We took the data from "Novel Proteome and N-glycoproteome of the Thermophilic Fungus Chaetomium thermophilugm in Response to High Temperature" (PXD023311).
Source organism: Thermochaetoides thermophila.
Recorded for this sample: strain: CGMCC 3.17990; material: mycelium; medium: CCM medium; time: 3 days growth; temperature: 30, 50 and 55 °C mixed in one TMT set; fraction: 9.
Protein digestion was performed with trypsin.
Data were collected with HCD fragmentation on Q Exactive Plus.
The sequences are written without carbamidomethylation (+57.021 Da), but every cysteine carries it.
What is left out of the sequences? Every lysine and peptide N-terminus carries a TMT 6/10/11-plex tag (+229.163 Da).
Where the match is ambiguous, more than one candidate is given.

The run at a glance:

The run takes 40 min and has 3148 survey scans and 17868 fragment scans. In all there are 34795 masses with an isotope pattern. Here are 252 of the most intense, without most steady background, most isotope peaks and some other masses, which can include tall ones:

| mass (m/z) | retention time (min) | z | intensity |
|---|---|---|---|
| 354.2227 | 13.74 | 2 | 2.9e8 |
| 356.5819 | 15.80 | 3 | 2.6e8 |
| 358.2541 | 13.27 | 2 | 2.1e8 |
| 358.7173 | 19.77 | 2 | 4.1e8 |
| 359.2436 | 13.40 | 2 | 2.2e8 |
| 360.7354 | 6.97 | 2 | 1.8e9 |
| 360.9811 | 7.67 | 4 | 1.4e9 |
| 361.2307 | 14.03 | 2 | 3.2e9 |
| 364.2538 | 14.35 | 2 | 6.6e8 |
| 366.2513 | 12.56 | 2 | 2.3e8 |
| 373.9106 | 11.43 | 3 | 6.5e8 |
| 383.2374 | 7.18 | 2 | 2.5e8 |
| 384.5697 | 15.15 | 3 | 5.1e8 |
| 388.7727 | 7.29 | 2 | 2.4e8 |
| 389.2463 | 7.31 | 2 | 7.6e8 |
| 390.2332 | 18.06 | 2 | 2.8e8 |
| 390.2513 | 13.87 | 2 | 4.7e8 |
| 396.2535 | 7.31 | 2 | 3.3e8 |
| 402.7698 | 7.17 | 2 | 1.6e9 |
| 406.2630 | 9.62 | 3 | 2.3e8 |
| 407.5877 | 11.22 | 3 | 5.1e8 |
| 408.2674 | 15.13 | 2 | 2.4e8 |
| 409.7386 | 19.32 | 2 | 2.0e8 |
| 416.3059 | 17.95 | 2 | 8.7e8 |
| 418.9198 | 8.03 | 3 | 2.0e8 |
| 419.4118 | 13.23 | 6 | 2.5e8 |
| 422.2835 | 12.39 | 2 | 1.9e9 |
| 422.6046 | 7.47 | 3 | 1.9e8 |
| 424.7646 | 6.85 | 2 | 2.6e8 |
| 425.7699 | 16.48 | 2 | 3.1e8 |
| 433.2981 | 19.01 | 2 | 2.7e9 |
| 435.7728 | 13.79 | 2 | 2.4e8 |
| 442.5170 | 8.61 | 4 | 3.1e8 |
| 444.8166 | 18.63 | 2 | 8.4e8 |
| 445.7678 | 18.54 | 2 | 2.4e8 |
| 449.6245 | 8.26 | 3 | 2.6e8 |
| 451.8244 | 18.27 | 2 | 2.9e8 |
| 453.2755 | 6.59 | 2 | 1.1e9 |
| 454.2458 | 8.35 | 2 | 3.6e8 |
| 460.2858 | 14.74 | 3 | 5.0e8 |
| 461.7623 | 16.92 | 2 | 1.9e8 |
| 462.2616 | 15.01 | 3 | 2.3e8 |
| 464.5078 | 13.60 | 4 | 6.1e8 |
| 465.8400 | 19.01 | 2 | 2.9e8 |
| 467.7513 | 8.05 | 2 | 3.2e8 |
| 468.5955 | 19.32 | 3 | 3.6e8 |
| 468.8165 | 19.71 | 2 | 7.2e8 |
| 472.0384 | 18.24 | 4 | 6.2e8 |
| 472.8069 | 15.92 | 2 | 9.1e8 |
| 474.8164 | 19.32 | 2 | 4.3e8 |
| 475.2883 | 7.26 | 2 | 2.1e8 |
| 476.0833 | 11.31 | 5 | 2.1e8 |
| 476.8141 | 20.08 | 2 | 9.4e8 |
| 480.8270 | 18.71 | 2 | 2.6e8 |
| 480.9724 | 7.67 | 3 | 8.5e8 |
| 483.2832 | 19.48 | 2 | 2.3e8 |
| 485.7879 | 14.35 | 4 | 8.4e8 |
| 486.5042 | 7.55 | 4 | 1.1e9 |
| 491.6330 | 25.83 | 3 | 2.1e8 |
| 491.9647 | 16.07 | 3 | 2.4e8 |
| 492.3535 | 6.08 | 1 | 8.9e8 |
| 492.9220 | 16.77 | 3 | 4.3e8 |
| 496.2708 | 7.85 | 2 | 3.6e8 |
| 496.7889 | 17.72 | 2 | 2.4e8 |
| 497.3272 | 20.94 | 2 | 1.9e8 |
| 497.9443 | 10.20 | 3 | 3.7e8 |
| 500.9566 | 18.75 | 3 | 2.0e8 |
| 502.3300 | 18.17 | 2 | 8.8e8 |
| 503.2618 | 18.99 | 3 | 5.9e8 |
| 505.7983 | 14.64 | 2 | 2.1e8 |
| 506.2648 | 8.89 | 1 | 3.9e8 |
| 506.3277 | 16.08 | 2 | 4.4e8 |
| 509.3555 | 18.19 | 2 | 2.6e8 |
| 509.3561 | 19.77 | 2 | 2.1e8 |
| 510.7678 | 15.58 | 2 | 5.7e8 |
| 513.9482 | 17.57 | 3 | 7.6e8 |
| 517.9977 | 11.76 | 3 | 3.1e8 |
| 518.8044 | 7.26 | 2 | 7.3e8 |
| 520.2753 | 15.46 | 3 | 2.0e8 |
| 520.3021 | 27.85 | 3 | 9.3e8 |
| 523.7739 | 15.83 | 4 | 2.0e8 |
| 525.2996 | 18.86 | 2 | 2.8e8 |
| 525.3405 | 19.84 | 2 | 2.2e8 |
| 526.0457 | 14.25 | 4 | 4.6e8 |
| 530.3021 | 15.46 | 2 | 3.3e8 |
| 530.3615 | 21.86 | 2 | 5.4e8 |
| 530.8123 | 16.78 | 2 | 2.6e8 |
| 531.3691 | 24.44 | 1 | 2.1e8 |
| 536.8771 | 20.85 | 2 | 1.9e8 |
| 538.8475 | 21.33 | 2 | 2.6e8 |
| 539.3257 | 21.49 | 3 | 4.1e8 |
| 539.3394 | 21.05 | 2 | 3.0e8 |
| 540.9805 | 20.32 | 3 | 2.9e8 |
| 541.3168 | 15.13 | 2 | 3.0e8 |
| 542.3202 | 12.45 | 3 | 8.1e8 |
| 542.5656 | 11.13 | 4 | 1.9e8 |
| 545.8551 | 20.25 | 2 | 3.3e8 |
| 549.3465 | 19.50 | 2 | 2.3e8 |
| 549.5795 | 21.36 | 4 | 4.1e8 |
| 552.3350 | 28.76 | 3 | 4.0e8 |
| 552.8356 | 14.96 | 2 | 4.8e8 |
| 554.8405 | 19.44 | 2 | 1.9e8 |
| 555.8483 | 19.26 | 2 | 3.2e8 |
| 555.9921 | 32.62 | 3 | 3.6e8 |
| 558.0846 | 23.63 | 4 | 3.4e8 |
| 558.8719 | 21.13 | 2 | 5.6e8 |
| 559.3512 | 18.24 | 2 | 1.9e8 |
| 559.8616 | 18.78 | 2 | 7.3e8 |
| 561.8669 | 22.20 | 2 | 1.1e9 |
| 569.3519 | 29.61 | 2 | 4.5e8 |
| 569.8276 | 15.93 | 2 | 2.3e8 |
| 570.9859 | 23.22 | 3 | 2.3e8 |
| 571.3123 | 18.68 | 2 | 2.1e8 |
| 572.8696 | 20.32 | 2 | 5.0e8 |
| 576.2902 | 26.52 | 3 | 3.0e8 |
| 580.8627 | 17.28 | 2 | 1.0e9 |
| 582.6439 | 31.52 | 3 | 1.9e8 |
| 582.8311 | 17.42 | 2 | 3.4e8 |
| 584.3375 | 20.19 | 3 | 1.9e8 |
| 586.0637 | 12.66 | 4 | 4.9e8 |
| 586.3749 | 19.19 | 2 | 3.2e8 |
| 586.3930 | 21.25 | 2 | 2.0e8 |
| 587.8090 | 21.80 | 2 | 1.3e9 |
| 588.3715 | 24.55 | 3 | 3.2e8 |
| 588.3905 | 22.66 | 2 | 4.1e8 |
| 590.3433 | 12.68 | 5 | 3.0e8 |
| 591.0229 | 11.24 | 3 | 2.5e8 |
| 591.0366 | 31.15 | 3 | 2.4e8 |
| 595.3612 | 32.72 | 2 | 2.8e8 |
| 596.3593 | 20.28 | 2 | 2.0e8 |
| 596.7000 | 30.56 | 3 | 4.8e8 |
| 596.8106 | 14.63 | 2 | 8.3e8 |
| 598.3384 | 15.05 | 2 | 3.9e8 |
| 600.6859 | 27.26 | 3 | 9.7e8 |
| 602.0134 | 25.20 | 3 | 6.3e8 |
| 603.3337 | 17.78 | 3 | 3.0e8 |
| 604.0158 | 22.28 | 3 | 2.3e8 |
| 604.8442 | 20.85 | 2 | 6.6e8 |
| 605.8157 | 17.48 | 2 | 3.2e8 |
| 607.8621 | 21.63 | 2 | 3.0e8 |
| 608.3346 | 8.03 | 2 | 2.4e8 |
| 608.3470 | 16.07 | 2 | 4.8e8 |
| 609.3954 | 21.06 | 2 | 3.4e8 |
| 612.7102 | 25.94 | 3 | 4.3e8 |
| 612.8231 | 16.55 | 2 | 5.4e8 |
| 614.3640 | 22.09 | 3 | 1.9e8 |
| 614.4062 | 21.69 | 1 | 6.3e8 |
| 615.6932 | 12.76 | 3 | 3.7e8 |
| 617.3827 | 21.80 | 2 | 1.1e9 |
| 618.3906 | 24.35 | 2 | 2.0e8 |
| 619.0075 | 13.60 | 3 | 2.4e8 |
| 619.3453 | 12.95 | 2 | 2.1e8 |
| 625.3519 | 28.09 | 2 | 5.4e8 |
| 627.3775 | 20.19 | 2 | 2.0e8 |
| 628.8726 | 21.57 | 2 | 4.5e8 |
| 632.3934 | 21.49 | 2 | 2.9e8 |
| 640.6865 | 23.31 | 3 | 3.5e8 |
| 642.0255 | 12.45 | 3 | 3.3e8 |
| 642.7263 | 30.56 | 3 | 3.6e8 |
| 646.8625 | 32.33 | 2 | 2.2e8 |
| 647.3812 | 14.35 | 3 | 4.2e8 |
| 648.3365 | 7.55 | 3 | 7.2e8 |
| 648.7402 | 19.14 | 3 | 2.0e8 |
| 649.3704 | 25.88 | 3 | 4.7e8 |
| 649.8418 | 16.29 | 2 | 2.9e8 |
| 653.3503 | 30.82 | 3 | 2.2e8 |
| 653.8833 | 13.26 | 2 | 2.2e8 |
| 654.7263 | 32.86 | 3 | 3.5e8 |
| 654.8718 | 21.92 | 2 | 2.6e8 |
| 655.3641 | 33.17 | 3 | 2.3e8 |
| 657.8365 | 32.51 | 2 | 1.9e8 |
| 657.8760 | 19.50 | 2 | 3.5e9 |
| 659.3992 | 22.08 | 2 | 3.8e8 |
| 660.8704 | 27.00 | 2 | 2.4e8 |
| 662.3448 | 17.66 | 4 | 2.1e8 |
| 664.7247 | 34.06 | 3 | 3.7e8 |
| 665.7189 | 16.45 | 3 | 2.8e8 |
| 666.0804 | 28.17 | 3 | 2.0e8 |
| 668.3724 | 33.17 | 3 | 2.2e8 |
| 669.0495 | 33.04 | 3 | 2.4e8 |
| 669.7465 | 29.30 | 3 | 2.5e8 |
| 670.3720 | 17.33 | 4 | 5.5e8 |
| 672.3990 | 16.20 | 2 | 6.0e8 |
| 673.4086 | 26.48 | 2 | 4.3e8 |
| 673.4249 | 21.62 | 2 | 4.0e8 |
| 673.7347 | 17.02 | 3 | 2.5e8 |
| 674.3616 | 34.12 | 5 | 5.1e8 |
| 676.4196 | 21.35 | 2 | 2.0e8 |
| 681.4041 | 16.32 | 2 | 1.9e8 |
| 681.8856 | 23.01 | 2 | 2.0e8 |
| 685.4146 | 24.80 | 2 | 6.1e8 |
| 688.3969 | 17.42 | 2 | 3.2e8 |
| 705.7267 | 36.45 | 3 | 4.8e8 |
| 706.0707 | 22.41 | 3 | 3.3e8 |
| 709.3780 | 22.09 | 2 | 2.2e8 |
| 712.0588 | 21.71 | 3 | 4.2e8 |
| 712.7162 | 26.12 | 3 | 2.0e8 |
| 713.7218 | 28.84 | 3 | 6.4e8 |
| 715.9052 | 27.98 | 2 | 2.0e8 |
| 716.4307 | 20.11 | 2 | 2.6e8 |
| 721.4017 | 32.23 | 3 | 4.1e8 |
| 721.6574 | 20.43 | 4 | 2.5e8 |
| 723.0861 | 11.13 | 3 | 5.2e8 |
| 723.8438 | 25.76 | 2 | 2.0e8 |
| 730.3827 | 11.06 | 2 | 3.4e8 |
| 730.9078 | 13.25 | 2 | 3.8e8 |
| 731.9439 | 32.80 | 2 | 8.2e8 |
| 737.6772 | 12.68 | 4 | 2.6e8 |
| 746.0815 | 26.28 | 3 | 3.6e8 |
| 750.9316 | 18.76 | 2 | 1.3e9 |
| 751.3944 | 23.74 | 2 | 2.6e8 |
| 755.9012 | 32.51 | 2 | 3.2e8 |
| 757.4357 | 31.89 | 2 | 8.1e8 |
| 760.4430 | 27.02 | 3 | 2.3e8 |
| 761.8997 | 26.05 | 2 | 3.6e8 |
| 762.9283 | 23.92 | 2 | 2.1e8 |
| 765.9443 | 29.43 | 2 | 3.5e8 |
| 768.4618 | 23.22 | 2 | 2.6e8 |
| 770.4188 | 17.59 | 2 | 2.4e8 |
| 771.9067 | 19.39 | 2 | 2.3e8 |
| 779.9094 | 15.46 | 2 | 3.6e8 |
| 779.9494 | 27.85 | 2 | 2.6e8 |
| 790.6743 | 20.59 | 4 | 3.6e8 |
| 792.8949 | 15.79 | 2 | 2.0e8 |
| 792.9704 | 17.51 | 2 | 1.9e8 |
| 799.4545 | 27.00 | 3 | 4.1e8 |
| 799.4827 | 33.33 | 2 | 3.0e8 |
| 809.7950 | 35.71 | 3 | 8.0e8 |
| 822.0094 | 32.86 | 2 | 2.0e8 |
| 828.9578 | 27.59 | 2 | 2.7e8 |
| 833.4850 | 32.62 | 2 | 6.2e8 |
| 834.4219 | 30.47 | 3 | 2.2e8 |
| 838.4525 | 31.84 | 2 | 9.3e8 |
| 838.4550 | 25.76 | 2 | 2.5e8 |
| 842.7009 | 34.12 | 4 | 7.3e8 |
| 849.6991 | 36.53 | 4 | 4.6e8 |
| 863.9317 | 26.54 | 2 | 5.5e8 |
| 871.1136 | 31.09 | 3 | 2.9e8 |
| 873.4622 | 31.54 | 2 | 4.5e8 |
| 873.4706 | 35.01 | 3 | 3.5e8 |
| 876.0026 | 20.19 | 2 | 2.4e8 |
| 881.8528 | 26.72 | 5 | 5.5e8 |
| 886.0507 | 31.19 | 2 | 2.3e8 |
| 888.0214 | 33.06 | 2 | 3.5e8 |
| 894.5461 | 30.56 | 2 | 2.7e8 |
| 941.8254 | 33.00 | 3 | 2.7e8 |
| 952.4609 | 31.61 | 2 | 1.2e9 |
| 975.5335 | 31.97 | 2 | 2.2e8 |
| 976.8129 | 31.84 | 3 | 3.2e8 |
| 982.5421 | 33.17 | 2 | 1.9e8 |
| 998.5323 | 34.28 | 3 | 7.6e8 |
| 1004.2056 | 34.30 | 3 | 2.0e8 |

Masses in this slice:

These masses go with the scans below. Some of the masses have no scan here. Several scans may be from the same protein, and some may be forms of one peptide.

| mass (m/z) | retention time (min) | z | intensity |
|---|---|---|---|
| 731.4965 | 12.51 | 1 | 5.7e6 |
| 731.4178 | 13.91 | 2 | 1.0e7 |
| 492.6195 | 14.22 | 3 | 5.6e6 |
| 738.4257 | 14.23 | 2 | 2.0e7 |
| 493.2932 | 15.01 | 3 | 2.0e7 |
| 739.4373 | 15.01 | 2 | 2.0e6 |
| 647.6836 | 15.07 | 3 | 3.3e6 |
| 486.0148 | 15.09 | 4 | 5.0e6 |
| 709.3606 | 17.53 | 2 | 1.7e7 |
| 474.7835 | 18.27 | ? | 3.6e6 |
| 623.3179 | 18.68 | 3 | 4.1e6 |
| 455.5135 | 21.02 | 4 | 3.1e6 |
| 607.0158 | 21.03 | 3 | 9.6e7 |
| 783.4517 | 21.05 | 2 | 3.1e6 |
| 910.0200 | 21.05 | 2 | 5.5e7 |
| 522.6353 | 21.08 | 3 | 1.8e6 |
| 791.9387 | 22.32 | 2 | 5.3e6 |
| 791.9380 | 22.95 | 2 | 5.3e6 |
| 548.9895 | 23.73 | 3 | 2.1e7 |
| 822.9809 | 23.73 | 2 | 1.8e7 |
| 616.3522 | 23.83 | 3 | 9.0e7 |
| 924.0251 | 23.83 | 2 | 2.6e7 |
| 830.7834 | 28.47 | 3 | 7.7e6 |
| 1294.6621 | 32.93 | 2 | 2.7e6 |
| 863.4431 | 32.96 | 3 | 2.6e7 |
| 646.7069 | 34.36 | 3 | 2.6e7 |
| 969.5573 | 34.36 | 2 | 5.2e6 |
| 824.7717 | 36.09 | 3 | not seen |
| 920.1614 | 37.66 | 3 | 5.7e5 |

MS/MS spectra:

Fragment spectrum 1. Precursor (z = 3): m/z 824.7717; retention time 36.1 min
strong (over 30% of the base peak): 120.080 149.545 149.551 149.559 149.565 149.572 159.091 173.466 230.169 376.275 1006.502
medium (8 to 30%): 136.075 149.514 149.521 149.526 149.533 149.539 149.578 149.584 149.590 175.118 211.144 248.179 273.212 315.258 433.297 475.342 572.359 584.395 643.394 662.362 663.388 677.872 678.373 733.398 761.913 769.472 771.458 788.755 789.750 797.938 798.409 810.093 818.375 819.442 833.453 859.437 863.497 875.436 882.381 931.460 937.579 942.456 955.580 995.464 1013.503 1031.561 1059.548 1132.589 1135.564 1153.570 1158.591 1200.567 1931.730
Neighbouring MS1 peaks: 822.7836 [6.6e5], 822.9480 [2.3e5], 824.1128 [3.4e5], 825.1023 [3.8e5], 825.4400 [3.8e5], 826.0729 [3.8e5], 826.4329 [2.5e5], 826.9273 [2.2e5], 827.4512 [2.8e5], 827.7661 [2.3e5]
Suggested sequence: not identified

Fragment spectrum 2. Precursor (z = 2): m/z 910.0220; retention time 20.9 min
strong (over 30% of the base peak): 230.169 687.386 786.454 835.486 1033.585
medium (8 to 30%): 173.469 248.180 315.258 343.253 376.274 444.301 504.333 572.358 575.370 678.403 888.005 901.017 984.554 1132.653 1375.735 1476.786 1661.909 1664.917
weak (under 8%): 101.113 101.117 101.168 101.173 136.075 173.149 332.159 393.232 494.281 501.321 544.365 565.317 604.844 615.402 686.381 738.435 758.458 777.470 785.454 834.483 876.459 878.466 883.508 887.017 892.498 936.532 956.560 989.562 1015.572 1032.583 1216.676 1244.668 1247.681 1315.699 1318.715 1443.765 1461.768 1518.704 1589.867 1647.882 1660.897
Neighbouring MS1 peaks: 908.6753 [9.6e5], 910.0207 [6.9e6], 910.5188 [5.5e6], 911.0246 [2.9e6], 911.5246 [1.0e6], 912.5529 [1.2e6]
Suggested sequence: ITGADVPTPYAQK (prob. 99%)
Ion assignments:
136.075 → imm Y
230.169 → cleaved tag
315.258 → a1
332.159 → internal-PYA
343.253 → b1
376.274 → y1
444.301 → b2
501.321 → b3
504.333 → y2
544.365 → a4
572.358 → b4
575.370 → y3
687.386 → b5
738.435 → y4
758.458 → a6
786.454 → b6
835.486 → y5
883.508 → b7
901.017 → precursor-H2O++
936.532 → y6
956.560 → a8
984.554 → b8
1015.572 → y7-H2O
1033.585 → y7
1132.653 → y8
1216.676 → a10
1244.668 → b10
1247.681 → y9
1315.699 → b11
1318.715 → y10
1375.735 → y11
1443.765 → b12
1476.786 → y12

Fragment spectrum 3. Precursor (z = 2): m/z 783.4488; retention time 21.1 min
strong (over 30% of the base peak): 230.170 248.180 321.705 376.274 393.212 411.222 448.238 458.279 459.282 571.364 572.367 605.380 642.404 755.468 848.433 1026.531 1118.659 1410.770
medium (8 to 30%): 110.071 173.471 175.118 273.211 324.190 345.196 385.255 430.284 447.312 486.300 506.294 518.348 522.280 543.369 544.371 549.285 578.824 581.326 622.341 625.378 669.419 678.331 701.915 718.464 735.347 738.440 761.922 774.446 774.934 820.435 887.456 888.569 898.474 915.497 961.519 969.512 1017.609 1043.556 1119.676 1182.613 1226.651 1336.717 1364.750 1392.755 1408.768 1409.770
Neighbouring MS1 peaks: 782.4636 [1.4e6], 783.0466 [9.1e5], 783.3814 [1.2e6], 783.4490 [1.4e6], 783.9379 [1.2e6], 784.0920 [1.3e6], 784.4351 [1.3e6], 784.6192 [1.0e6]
Suggested sequence: W(diox)TEGLISAAK (prob. 90%)
Ion assignments:
230.170 → cleaved tag
376.274 → y1
430.284 → y2-NH3
447.312 → y2
448.238 → b1
518.348 → y3
549.285 → b2
605.380 → y4
678.331 → b3
718.464 → y5
735.347 → b4
774.446 → precursor-H2O++
774.934 → precursor-NH3++
820.435 → a5
848.433 → b5
888.569 → y7
961.519 → b6
1017.609 → y8
1118.659 → y9

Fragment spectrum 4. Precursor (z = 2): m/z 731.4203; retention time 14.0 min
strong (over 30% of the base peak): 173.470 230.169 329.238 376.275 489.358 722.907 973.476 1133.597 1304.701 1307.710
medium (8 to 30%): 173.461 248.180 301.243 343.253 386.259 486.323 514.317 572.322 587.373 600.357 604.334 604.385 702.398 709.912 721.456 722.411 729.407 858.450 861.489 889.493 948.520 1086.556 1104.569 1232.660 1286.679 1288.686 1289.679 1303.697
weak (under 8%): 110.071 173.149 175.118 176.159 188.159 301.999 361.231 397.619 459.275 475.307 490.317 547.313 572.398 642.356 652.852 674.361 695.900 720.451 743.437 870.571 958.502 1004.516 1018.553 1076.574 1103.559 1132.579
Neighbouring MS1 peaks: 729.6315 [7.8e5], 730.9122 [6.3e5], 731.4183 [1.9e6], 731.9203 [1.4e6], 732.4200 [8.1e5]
Suggested sequence: VGQSEQDLK (prob. 99%)
Ion assignments:
230.169 → cleaved tag
301.243 → a1
329.238 → b1
376.275 → y1
386.259 → b2
486.323 → a3
489.358 → y2
514.317 → b3
604.385 → y3
722.411 → precursor-H2O++
722.907 → precursor-NH3++
858.450 → b6
861.489 → y5
948.520 → y6
973.476 → b7
1076.574 → y7
1086.556 → b8
1133.597 → y8

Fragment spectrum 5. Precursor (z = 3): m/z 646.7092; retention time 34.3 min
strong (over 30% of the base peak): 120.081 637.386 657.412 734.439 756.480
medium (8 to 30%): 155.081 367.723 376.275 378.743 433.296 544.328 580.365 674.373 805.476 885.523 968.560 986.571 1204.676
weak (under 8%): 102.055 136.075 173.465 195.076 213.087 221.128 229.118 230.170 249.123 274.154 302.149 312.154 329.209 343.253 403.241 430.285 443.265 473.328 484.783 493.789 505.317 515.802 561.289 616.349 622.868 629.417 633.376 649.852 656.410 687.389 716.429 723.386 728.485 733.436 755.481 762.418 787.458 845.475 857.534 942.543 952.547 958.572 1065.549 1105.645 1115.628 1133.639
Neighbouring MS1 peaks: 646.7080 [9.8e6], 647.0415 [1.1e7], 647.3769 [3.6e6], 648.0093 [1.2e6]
Suggested sequence: LSNLVETFAPGFGK (prob. 99%)
Ion assignments:
102.055 → imm E
120.081 → imm F
155.081 → internal-PG
221.128 → internal-TF-CO
229.118 → internal-VE
230.170 → cleaved tag
249.123 → internal-TF
302.149 → internal-PGF
343.253 → b1
367.723 → y5++
376.275 → y1
403.241 → y6++
430.285 → b2
433.296 → y2
544.328 → b3
580.365 → y3
629.417 → a4
637.386 → y4
657.412 → b4
728.485 → a5
734.439 → y5
756.480 → b5
805.476 → y6
857.534 → a6
885.523 → b6
952.547 → y7
958.572 → a7
968.560 → b7-H2O
986.571 → b7
1105.645 → a8
1115.628 → b8-H2O
1133.639 → b8
1204.676 → b9
Apparently also in the isolation window: AMELIYDLEQEK/3 at m/z 647.35, with y2 505.317, b3 561.289, y3 633.376, b4 674.373, y4 762.418, b5 787.458, b7 1065.549

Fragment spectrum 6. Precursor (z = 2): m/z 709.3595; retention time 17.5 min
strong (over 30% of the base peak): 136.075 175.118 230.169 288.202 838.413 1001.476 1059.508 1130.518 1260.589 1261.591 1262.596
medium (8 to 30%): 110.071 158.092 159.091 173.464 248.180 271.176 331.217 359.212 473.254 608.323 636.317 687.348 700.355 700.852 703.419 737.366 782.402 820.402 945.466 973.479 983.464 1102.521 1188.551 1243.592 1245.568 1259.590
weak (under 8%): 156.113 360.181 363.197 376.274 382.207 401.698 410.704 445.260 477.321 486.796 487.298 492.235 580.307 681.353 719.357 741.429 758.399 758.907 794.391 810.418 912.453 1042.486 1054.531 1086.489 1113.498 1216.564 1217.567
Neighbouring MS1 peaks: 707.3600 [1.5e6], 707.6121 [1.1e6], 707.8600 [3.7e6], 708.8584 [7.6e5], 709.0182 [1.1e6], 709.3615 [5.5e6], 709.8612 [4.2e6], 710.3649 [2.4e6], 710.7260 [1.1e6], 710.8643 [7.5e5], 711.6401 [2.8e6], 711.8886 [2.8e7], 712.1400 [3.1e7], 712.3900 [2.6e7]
Suggested sequence: ENYTTYELR (prob. 99%)
Ion assignments:
136.075 → imm Y
158.092 → y1-NH3
175.118 → y1
230.169 → cleaved tag
271.176 → y2-NH3
288.202 → y2
331.217 → a1
359.212 → b1
445.260 → a2
473.254 → b2
580.307 → y4
608.323 → a3
636.317 → b3
681.353 → y5
700.355 → precursor-H2O++
700.852 → precursor-NH3++
719.357 → b4-H2O
737.366 → b4
782.402 → y6
810.418 → a5
820.402 → b5-H2O
838.413 → b5
945.466 → y7
973.479 → a6
983.464 → b6-H2O
1001.476 → b6
1042.486 → y8-NH3
1059.508 → y8
1102.521 → a7
1113.498 → b7-NH3
1130.518 → b7
1243.592 → b8

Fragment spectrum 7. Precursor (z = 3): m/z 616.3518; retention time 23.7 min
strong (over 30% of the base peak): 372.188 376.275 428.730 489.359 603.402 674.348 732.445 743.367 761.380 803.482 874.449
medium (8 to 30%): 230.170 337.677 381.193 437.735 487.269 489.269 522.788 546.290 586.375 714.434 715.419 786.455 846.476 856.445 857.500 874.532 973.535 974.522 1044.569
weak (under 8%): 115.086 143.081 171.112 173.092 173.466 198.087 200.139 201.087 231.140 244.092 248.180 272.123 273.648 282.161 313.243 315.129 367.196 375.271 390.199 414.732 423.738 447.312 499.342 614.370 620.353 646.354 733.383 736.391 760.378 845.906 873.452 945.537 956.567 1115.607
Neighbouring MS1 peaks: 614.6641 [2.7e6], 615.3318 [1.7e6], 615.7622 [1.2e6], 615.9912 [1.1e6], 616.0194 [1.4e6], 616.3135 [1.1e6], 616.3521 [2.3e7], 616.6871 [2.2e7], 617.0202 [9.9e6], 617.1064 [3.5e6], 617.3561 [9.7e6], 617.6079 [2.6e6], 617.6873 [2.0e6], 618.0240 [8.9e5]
Suggested sequence: CVGQSLVAAENLK (prob. 99%)
Ion assignments:
115.086 → internal-AA-CO
143.081 → internal-AA
171.112 → internal-VA
173.092 → internal-AE-CO
201.087 → internal-AE
230.170 → cleaved tag
244.092 → internal-EN
272.123 → internal-AAE
315.129 → internal-AEN
372.188 → internal-VGQS
376.275 → y1
390.199 → b1
489.269 → b2
489.359 → y2
546.290 → b3
586.375 → y3-NH3
603.402 → y3
646.354 → a4
674.348 → b4
714.434 → y4-H2O
715.419 → y4-NH3
732.445 → y4
733.383 → a5
743.367 → b5-H2O
761.380 → b5
786.455 → y5-NH3
803.482 → y5
856.445 → b6-H2O
857.500 → y6-NH3
945.537 → a7
956.567 → y7-NH3
973.535 → b7
1044.569 → b8
1115.607 → b9

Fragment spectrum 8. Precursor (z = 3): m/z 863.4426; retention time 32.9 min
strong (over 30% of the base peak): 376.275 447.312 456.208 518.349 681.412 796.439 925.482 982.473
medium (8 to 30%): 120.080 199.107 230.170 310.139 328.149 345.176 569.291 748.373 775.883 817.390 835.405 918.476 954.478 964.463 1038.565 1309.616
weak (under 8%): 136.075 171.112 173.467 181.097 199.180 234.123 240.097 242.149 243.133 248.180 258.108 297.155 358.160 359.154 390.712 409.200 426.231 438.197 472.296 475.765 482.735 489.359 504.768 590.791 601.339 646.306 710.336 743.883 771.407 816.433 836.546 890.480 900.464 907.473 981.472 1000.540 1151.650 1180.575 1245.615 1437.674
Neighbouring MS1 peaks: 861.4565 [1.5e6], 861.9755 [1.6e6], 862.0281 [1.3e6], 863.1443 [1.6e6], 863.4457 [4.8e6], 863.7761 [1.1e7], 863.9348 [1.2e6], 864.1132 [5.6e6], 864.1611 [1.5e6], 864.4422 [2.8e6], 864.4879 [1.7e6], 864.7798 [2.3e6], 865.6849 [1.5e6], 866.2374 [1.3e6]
Suggested sequence: LEEM(ox)SFPTEQLIEDYAAK (prob. 99%)
Ion assignments:
120.080 → imm F
136.075 → imm Y
171.112 → internal-PT-CO
181.097 → internal-PT-H2O
199.107 → internal-PT
230.170 → cleaved tag
240.097 → internal-EQ-H2O
242.149 → internal-QL
243.133 → internal-IE
258.108 → internal-EQ
310.139 → internal-PTE-H2O
328.149 → internal-PTE
358.160 → internal-IED
359.154 → internal-TEQ
376.275 → y1
447.312 → y2
456.208 → internal-PTEQ
472.296 → b2
518.349 → y3
569.291 → internal-PTEQL
601.339 → b3
681.412 → y4
748.373 → b4
771.407 → b5-CH4SO
796.439 → y5
817.390 → b5-H2O
835.405 → b5
907.473 → y6-H2O
918.476 → b6-CH4SO
925.482 → y6
954.478 → a6
964.463 → b6-H2O
982.473 → b6
1038.565 → y7
1151.650 → y8
1180.575 → b8
1245.615 → b9-CH4SO
1309.616 → b9
1437.674 → b10

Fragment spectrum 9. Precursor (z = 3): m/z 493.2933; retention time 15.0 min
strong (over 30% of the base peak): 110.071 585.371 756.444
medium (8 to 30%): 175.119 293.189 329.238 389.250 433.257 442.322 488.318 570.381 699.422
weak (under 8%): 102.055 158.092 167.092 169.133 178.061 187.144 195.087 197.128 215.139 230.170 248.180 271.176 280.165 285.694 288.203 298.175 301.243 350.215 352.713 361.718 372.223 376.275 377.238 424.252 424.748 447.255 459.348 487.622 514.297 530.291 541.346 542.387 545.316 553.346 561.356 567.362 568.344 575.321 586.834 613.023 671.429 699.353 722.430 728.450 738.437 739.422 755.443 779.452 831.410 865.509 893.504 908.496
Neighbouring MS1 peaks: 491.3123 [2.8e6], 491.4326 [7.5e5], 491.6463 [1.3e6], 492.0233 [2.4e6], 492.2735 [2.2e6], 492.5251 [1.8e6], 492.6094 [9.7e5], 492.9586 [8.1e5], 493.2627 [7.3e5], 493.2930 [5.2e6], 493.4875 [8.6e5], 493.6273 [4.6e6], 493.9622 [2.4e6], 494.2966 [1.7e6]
Suggested sequence: VLQEGHPVTLR (prob. 99%)
Ion assignments:
102.055 → imm E
110.071 → imm H
158.092 → y1-NH3
167.092 → internal-GH-CO
169.133 → internal-PV-CO
175.119 → y1
187.144 → internal-TL-CO
195.087 → internal-GH
197.128 → internal-PV
215.139 → internal-TL
230.170 → cleaved tag
271.176 → y2-NH3
280.165 → internal-PVT-H2O
288.203 → y2
293.189 → y5++
298.175 → internal-PVT
301.243 → a1
329.238 → b1
352.713 → y6-H2O++
361.718 → y6++
372.223 → y3-NH3
389.250 → y3
442.322 → b2
447.255 → b6++
487.622 → precursor-NH3+++
488.318 → y4
542.387 → a3
545.316 → b8++
567.362 → y5-H2O
568.344 → y5-NH3
570.381 → b3
575.321 → y10++
585.371 → y5
586.834 → b9-H2O++
671.429 → a4
699.422 → b4
722.430 → y6
728.450 → a5
738.437 → b5-H2O
739.422 → b5-NH3
756.444 → b5
779.452 → y7
865.509 → a6
893.504 → b6
908.496 → y8

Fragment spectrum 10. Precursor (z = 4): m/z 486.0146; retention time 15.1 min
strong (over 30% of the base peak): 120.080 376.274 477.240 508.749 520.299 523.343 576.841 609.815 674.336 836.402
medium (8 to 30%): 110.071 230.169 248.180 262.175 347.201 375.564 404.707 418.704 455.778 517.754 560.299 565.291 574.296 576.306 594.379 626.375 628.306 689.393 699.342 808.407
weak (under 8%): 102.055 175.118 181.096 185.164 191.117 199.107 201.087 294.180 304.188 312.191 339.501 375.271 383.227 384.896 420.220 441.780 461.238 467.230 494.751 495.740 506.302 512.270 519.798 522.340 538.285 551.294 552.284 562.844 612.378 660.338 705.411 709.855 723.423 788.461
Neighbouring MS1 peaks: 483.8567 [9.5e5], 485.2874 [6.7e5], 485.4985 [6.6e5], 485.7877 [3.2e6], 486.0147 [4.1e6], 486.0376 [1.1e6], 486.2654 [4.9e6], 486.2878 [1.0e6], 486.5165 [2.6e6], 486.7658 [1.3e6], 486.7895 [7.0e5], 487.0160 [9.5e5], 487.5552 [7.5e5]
Suggested sequence: TCHAHPTLAEAFK (prob. 99%)
Ion assignments:
102.055 → imm E
110.071 → imm H
120.080 → imm F
181.096 → internal-PT-H2O
199.107 → internal-PT
201.087 → internal-AE
230.169 → cleaved tag
262.175 → y2++
294.180 → internal-PTL-H2O
312.191 → internal-PTL
376.274 → y1
383.227 → internal-PTLA
418.704 → b5++
467.230 → b6++
508.749 → b7-H2O++
512.270 → internal-PTLAE
517.754 → b7++
523.343 → y2
565.291 → b8-H2O++
574.296 → b8++
594.379 → y3
609.815 → b9++
628.306 → b3
674.336 → b10++
699.342 → b4
705.411 → y4-H2O
709.855 → b11++
723.423 → y4
808.407 → a5
836.402 → b5

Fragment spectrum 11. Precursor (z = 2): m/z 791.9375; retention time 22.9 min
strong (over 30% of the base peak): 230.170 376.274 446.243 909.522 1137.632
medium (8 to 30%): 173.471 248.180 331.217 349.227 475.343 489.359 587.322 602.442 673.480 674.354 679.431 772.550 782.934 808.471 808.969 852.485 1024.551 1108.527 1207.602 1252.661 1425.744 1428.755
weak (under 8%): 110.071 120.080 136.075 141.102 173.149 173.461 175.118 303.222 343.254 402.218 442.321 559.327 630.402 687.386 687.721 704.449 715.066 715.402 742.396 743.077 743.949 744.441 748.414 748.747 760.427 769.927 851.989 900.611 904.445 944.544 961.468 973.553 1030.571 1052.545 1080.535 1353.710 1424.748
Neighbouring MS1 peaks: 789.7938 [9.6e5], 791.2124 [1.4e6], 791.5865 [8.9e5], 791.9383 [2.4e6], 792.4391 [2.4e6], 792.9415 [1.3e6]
Suggested sequence: TN(deam)LDTEGFVK (prob. 99%)
Ion assignments:
120.080 → imm F
230.170 → cleaved tag
303.222 → a1
331.217 → b1
376.274 → y1
446.243 → b2
475.343 → y2
559.327 → b3
674.354 → b4
679.431 → y4
782.934 → precursor-H2O++
808.471 → y5
904.445 → b6
909.522 → y6
961.468 → b7
1024.551 → y7
1080.535 → a8
1108.527 → b8
1137.632 → y8
1207.602 → b9
1252.661 → y9

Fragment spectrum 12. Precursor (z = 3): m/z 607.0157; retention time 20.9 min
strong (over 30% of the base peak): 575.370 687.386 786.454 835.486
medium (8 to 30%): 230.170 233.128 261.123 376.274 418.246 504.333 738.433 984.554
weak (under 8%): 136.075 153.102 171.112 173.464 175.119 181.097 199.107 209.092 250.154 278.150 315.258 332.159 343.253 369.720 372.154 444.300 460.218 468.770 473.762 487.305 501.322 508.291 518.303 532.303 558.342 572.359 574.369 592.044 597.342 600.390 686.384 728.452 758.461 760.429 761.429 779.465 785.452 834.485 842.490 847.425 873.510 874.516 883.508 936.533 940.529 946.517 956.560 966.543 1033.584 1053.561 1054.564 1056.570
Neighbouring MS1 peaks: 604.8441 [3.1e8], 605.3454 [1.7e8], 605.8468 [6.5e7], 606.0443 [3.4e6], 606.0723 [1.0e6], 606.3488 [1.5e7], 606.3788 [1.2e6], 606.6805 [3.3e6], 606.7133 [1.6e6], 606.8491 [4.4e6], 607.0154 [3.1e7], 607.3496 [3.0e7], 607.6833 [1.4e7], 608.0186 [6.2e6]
Same neutral mass as scan 2, at another charge and at about the same time. Recurring here: that scan's b8, y1, y2, y3, y4, y5, y6 and y7.
Suggested sequence: ITGADVPTPYAQK (prob. 99%)
Ion assignments:
136.075 → imm Y
171.112 → internal-PT-CO
181.097 → internal-PT-H2O
199.107 → internal-PT
230.170 → cleaved tag
233.128 → internal-PY-CO
261.123 → internal-PY
315.258 → a1
332.159 → internal-PYA
343.253 → b1
369.720 → y4++
376.274 → y1
418.246 → y5++
444.300 → b2
460.218 → internal-PYAQ
468.770 → y6++
487.305 → y2-NH3
501.322 → b3
504.333 → y2
508.291 → y7-H2O++
558.342 → y3-NH3
572.359 → b4
575.370 → y3
687.386 → b5
738.433 → y4
758.461 → a6
786.454 → b6
835.486 → y5
883.508 → b7
936.533 → y6
956.560 → a8
966.543 → b8-H2O
984.554 → b8
1033.584 → y7

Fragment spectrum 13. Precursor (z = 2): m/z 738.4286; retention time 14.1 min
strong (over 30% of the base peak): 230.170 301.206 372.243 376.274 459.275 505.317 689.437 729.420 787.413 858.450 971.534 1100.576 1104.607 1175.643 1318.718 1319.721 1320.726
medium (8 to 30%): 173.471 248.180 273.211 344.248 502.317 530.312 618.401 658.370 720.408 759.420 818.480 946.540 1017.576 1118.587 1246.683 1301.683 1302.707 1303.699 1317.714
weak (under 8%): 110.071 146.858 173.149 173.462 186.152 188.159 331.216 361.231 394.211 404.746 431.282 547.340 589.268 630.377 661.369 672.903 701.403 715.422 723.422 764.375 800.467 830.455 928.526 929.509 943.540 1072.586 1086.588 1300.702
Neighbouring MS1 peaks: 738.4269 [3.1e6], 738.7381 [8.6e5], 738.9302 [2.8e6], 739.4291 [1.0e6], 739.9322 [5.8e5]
Suggested sequence: AASAQEAIEK (prob. 99%)
Ion assignments:
230.170 → cleaved tag
273.211 → a1
301.206 → b1
344.248 → a2
372.243 → b2
376.274 → y1
431.282 → a3
459.275 → b3
502.317 → a4
505.317 → y2
530.312 → b4
618.401 → y3
630.377 → a5
658.370 → b5
689.437 → y4
729.420 → precursor-H2O++
759.420 → a6
787.413 → b6
800.467 → y5-H2O
818.480 → y5
830.455 → a7
858.450 → b7
928.526 → y6-H2O
929.509 → y6-NH3
943.540 → a8
946.540 → y6
971.534 → b8
1017.576 → y7
1072.586 → a9
1086.588 → y8-H2O
1100.576 → b9
1104.607 → y8
1175.643 → y9

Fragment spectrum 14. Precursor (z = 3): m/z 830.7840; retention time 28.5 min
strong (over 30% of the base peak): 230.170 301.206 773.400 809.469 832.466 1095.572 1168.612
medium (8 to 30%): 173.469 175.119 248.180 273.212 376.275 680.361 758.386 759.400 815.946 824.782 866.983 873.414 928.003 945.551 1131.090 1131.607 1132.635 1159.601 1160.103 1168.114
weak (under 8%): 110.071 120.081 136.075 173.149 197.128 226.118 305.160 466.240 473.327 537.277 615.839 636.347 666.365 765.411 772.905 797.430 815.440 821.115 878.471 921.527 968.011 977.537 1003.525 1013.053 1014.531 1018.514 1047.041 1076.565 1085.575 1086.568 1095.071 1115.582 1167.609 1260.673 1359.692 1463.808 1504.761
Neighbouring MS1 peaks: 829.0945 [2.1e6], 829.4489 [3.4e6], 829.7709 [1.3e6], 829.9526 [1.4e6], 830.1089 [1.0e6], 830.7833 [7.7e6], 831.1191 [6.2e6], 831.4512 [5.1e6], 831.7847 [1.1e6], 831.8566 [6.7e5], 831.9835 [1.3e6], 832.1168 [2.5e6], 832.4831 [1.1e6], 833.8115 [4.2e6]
Suggested sequence: APSASDDKEWIPVVAGSFR (prob. 99%)
Ion assignments:
120.081 → imm F
175.119 → y1
197.128 → internal-PV
230.170 → cleaved tag
273.212 → a1
301.206 → b1
305.160 → y2-NH3
466.240 → y4
537.277 → y5
615.839 → b8++
636.347 → y6
680.361 → b9++
758.386 → b6
773.400 → b10++
809.469 → y12++
815.440 → y8-NH3
824.782 → precursor-H2O+++
832.466 → y8
866.983 → y13++
873.414 → b7
878.471 → b12++
928.003 → b13++
945.551 → y9
968.011 → y15++
977.537 → b14++
1003.525 → y16++
1013.053 → b15++
1047.041 → y17++
1076.565 → b17-NH3++
1086.568 → y18-H2O++
1095.572 → y18++
1260.673 → y11

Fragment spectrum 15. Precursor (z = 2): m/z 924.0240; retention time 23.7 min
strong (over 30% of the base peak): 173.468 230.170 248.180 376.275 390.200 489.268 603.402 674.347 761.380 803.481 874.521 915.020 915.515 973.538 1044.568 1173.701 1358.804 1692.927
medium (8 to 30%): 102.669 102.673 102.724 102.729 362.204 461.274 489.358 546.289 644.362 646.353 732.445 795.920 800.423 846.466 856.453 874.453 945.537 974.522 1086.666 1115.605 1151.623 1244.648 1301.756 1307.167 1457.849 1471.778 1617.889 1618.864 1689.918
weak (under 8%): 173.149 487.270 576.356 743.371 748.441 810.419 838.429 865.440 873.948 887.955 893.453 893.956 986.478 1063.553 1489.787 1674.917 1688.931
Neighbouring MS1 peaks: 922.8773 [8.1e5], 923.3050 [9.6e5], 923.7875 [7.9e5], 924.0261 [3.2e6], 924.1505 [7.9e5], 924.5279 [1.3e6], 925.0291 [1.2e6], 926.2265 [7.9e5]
Same neutral mass as scan 7, in a different charge state and at about the same time. Recurring here: scan 7's b7, b8, b9, y1, y2, y3, y4 and y5.
Suggested sequence: CVGQSLVAAENLK (prob. 99%)
Ion assignments:
230.170 → cleaved tag
362.204 → a1
376.275 → y1
390.200 → b1
461.274 → a2
489.268 → b2
489.358 → y2
546.289 → b3
603.402 → y3
646.353 → a4
674.347 → b4
732.445 → y4
743.371 → b5-H2O
761.380 → b5
803.481 → y5
856.453 → b6-H2O
874.521 → y6
915.020 → precursor-H2O++
915.515 → precursor-NH3++
945.537 → a7
973.538 → b7
1044.568 → b8
1086.666 → y8
1115.605 → b9
1173.701 → y9
1244.648 → b10
1301.756 → y10
1457.849 → y12
1471.778 → b12

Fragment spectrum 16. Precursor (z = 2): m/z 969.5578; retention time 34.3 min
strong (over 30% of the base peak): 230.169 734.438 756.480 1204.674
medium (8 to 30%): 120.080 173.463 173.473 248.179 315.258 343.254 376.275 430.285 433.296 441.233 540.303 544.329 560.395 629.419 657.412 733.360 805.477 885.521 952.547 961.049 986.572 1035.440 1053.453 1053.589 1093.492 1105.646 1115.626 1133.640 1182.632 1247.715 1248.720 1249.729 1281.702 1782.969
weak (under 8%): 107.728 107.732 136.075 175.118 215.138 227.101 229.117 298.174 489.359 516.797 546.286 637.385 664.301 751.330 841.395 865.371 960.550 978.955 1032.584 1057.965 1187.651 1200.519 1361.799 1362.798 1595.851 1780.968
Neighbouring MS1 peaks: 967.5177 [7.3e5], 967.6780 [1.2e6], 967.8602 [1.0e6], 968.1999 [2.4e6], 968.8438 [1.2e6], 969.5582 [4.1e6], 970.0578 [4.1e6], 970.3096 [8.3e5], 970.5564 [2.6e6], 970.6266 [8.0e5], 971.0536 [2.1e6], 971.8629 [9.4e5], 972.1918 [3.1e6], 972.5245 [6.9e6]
The same neutral mass as scan 5, in a different charge state and at about the same time. Recurring here: scan 5's b8, b9, y1, y2, y4, y5, y6 and y7.
Suggested sequence: LSNLVETFAPGFGK (prob. 99%)
Ion assignments:
120.080 → imm F
229.117 → internal-VE
230.169 → cleaved tag
315.258 → a1
343.254 → b1
376.275 → y1
430.285 → b2
433.296 → y2
544.329 → b3
629.419 → a4
637.385 → y4
657.412 → b4
734.438 → y5
756.480 → b5
805.477 → y6
885.521 → b6
952.547 → y7
960.550 → precursor-H2O++
961.049 → precursor-NH3++
986.572 → b7
1053.589 → y8
1105.646 → a8
1115.626 → b8-H2O
1133.640 → b8
1182.632 → y9
1187.651 → b9-NH3
1204.674 → b9
1281.702 → y10
1595.851 → y13

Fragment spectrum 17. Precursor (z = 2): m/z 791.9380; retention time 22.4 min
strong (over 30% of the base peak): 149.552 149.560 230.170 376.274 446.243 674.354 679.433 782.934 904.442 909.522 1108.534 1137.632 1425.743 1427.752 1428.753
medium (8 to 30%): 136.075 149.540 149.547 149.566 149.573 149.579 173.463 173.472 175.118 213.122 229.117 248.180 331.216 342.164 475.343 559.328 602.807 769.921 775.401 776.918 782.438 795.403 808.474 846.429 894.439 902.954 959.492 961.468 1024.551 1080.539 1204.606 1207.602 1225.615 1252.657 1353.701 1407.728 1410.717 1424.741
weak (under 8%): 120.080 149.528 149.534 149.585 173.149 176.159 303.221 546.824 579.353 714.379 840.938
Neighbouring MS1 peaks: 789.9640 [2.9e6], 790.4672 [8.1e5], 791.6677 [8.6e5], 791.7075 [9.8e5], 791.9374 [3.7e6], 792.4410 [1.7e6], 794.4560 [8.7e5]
The same precursor as scan 11. The peaks in common include that scan's y1, y2, y4, y5, y6, y7, y8 and y9.
Suggested sequence: TN(deam)LDTEGFVK (prob. 99%)
Ion assignments:
120.080 → imm F
229.117 → internal-N(deam)L
230.170 → cleaved tag
303.221 → a1
331.216 → b1
376.274 → y1
446.243 → b2
475.343 → y2
559.328 → b3
674.354 → b4
679.433 → y4
775.401 → b5
782.934 → precursor-H2O++
808.474 → y5
904.442 → b6
909.522 → y6
961.468 → b7
1024.551 → y7
1080.539 → a8
1108.534 → b8
1137.632 → y8
1207.602 → b9
1252.657 → y9

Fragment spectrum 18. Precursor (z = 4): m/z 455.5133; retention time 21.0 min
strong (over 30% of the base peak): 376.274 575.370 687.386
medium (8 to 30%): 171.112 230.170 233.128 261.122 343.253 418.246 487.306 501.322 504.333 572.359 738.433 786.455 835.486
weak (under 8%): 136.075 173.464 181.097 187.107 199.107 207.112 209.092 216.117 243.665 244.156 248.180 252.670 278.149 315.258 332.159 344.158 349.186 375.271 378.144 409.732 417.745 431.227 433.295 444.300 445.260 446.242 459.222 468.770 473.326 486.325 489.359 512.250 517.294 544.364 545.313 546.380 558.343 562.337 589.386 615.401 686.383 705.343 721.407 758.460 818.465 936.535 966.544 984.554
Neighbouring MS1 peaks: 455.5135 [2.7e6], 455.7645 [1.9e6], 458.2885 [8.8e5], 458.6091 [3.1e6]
Same neutral mass as scan 12, at another charge and at about the same time. The peaks in common include scan 12's y1, y2, y3, y4, y5, y5++, y6 and y6++.
Suggested sequence: ITGADVPTPYAQK (prob. 99%)
Ion assignments:
136.075 → imm Y
171.112 → internal-PT-CO
181.097 → internal-PT-H2O
199.107 → internal-PT
230.170 → cleaved tag
233.128 → internal-PY-CO
244.156 → y2-NH3++
252.670 → y2++
261.122 → internal-PY
315.258 → a1
332.159 → internal-PYA
343.253 → b1
376.274 → y1
409.732 → y5-NH3++
418.246 → y5++
444.300 → b2
459.222 → internal-PTPY
468.770 → y6++
473.326 → a3
486.325 → y2-H2O
487.306 → y2-NH3
501.322 → b3
504.333 → y2
517.294 → y7++
544.364 → a4
558.343 → y3-NH3
572.359 → b4
575.370 → y3
687.386 → b5
721.407 → y4-NH3
738.433 → y4
758.460 → a6
786.455 → b6
818.465 → y5-NH3
835.486 → y5
936.535 → y6
966.544 → b8-H2O
984.554 → b8

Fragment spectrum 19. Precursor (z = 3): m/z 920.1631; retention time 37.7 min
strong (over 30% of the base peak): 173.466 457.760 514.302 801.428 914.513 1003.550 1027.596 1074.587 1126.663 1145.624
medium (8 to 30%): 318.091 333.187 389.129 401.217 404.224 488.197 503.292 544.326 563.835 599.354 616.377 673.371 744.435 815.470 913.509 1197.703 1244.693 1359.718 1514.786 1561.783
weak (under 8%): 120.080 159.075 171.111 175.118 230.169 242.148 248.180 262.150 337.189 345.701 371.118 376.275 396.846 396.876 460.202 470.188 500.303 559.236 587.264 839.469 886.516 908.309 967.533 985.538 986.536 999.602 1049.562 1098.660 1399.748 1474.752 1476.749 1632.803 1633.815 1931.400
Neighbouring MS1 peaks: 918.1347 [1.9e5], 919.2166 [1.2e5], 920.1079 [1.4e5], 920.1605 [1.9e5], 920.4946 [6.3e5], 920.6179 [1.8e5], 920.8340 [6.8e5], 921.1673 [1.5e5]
Suggested sequence: NSLEQLIVASN(deam)DVAASTAQLVAASR (prob. 99%)
Ion assignments:
159.075 → internal-AS
171.111 → internal-VA
175.118 → y1
230.169 → cleaved tag
242.148 → internal-QL
262.150 → y2
318.091 → internal-SN(deam)D
333.187 → y3
389.129 → internal-ASN(deam)D
404.224 → y4
503.292 → y5
544.326 → b3
599.354 → y6-NH3
616.377 → y6
673.371 → b4
744.435 → y7
801.428 → b5
815.470 → y8
886.516 → a6
914.513 → b6
985.538 → y10-H2O
986.536 → y10-H2O 13C
999.602 → a7
1003.550 → y10
1027.596 → b7
1074.587 → y11
1126.663 → b8
1145.624 → y12
1197.703 → b9
1244.693 → y13
1359.718 → y14
1399.748 → b11
1474.752 → y15
1514.786 → b12
1561.783 → y16
1632.803 → y17
1633.815 → y17 13C

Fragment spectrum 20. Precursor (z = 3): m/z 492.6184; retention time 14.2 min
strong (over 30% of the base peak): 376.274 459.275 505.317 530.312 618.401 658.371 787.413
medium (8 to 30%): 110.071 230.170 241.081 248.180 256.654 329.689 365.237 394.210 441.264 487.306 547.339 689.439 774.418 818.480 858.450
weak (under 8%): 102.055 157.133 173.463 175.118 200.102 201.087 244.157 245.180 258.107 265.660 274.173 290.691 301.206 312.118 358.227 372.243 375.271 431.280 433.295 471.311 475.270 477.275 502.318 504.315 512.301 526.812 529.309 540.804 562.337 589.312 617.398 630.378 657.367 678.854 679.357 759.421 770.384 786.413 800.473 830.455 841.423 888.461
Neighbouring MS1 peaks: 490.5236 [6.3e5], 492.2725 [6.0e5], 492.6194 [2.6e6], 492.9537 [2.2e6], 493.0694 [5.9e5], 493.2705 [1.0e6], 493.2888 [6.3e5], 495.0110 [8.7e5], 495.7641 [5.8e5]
The same neutral mass as scan 13, in a different charge state and at about the same time. Recurring here: scan 13's b5, b6, b7, y1, y2, y3, y4 and y5.
Suggested sequence: AASAQEAIEK (prob. 99%)
Ion assignments:
102.055 → imm E
200.102 → internal-AQ
201.087 → internal-EA
230.170 → cleaved tag
244.157 → y2-H2O++
258.107 → internal-QE
301.206 → b1
372.243 → b2
376.274 → y1
431.280 → a3
441.264 → b3-H2O
459.275 → b3
487.306 → y2-H2O
502.318 → a4
505.317 → y2
512.301 → b4-H2O
530.312 → b4
618.401 → y3
630.378 → a5
658.371 → b5
689.439 → y4
759.421 → a6
770.384 → b6-NH3
787.413 → b6
800.473 → y5-H2O
818.480 → y5
830.455 → a7
841.423 → b7-NH3
858.450 → b7

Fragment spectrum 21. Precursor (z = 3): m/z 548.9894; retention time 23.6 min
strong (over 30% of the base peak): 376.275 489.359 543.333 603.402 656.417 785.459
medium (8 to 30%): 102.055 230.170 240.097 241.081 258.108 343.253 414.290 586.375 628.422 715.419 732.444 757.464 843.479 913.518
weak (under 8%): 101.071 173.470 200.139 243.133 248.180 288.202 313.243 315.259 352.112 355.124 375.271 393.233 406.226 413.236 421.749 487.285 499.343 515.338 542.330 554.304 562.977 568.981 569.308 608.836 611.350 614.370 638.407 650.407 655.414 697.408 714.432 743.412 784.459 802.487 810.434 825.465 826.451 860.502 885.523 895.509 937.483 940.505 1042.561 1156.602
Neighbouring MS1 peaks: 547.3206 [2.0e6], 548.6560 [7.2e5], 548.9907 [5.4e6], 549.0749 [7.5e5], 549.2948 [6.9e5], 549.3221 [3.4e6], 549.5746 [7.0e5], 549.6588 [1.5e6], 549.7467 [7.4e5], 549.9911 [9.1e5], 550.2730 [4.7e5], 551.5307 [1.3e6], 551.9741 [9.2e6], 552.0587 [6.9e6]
Suggested sequence: IAELEQENLK (prob. 99%)
Ion assignments:
101.071 → imm Q
102.055 → imm E
230.170 → cleaved tag
240.097 → internal-EQ-H2O
243.133 → internal-EL
258.108 → internal-EQ
315.259 → a1
343.253 → b1
376.275 → y1
414.290 → b2
421.749 → y5-H2O++
489.359 → y2
515.338 → a3
543.333 → b3
586.375 → y3-NH3
603.402 → y3
628.422 → a4
638.407 → b4-H2O
656.417 → b4
714.432 → y4-H2O
715.419 → y4-NH3
732.444 → y4
757.464 → a5
785.459 → b5
843.479 → y5-NH3
860.502 → y5
885.523 → a6
895.509 → b6-H2O
913.518 → b6
1042.561 → b7
1156.602 → b8

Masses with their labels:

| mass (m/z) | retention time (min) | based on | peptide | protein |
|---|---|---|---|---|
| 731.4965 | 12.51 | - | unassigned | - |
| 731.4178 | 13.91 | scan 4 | VGQSEQDLK | CTHT_0048590 |
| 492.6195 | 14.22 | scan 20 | AASAQEAIEK | Uncharacterized protein (G0S106) |
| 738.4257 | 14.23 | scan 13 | AASAQEAIEK | Uncharacterized protein (G0S106) |
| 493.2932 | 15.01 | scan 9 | VLQEGHPVTLR | Uncharacterized protein (G0S106) |
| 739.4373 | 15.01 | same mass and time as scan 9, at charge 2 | VLQEGHPVTLR | Uncharacterized protein (G0S106) |
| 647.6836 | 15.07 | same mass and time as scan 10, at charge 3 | TCHAHPTLAEAFK | CTHT_0048590 |
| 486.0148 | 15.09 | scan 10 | TCHAHPTLAEAFK | CTHT_0048590 |
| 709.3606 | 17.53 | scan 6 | ENYTTYELR | Uncharacterized protein (G0S106) |
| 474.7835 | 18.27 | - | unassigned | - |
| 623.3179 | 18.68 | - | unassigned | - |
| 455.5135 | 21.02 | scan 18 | ITGADVPTPYAQK | CTHT_0006350 |
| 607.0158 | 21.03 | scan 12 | ITGADVPTPYAQK | CTHT_0006350 |
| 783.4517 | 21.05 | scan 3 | W(diox)TEGLISAAK | Uncharacterized protein (G0S106) |
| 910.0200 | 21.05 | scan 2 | ITGADVPTPYAQK | CTHT_0006350 |
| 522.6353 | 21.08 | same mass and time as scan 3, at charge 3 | W(diox)TEGLISAAK | Uncharacterized protein (G0S106) |
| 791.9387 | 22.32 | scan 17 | TN(deam)LDTEGFVK | CTHT_0048590 |
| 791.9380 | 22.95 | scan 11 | TN(deam)LDTEGFVK | CTHT_0048590 |
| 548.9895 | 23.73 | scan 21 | IAELEQENLK | Uncharacterized protein (G0S106) |
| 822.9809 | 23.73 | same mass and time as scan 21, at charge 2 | IAELEQENLK | Uncharacterized protein (G0S106) |
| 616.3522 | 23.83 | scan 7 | CVGQSLVAAENLK | CTHT_0006350 |
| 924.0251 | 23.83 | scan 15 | CVGQSLVAAENLK | CTHT_0006350 |
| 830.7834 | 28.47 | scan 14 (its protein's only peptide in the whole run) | APSASDDKEWIPVVAGSFR | Insecticidal crystal toxin domain-containing protein (G0RZ25) (rests on one peptide) |
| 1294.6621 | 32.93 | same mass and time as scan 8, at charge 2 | LEEM(ox)SFPTEQLIEDYAAK | CTHT_0006350 |
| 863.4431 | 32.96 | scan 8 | LEEM(ox)SFPTEQLIEDYAAK | CTHT_0006350 |
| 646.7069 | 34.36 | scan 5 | LSNLVETFAPGFGK | Uncharacterized protein (G0S106) |
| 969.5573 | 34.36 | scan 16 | LSNLVETFAPGFGK | Uncharacterized protein (G0S106) |
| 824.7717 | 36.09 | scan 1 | unassigned | - |
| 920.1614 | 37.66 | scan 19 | NSLEQLIVASN(deam)DVAASTAQLVAASR | Uncharacterized protein (G0S106) |

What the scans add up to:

- Scans 2, 7, 8, 12, 15 and 18: 3 peptides of Pyruvate dehydrogenase E1 component subunit beta, mitochondrial (CTHT_0006350, G0RYE0, Chaetomium thermophilum). These scans cover residues 268-280 and 348-378 of its 382 residues.
- Scans 3, 5, 6, 9, 13, 16, 19, 20 and 21: 7 peptides of Uncharacterized protein (CTHT_0011900, G0S106, Chaetomium thermophilum). These scans cover residues 78-88, 380-389, 475-484, 796-809, 847-855, 905-914 and 935-959 of its 1050 residues.
- Scans 4, 10, 11 and 17: 3 peptides of Dihydrolipoamide dehydrogenase (CTHT_0048590, G0SB20, Chaetomium thermophilum). These scans cover residues 398-406, 427-436 and 479-491 of its 504 residues.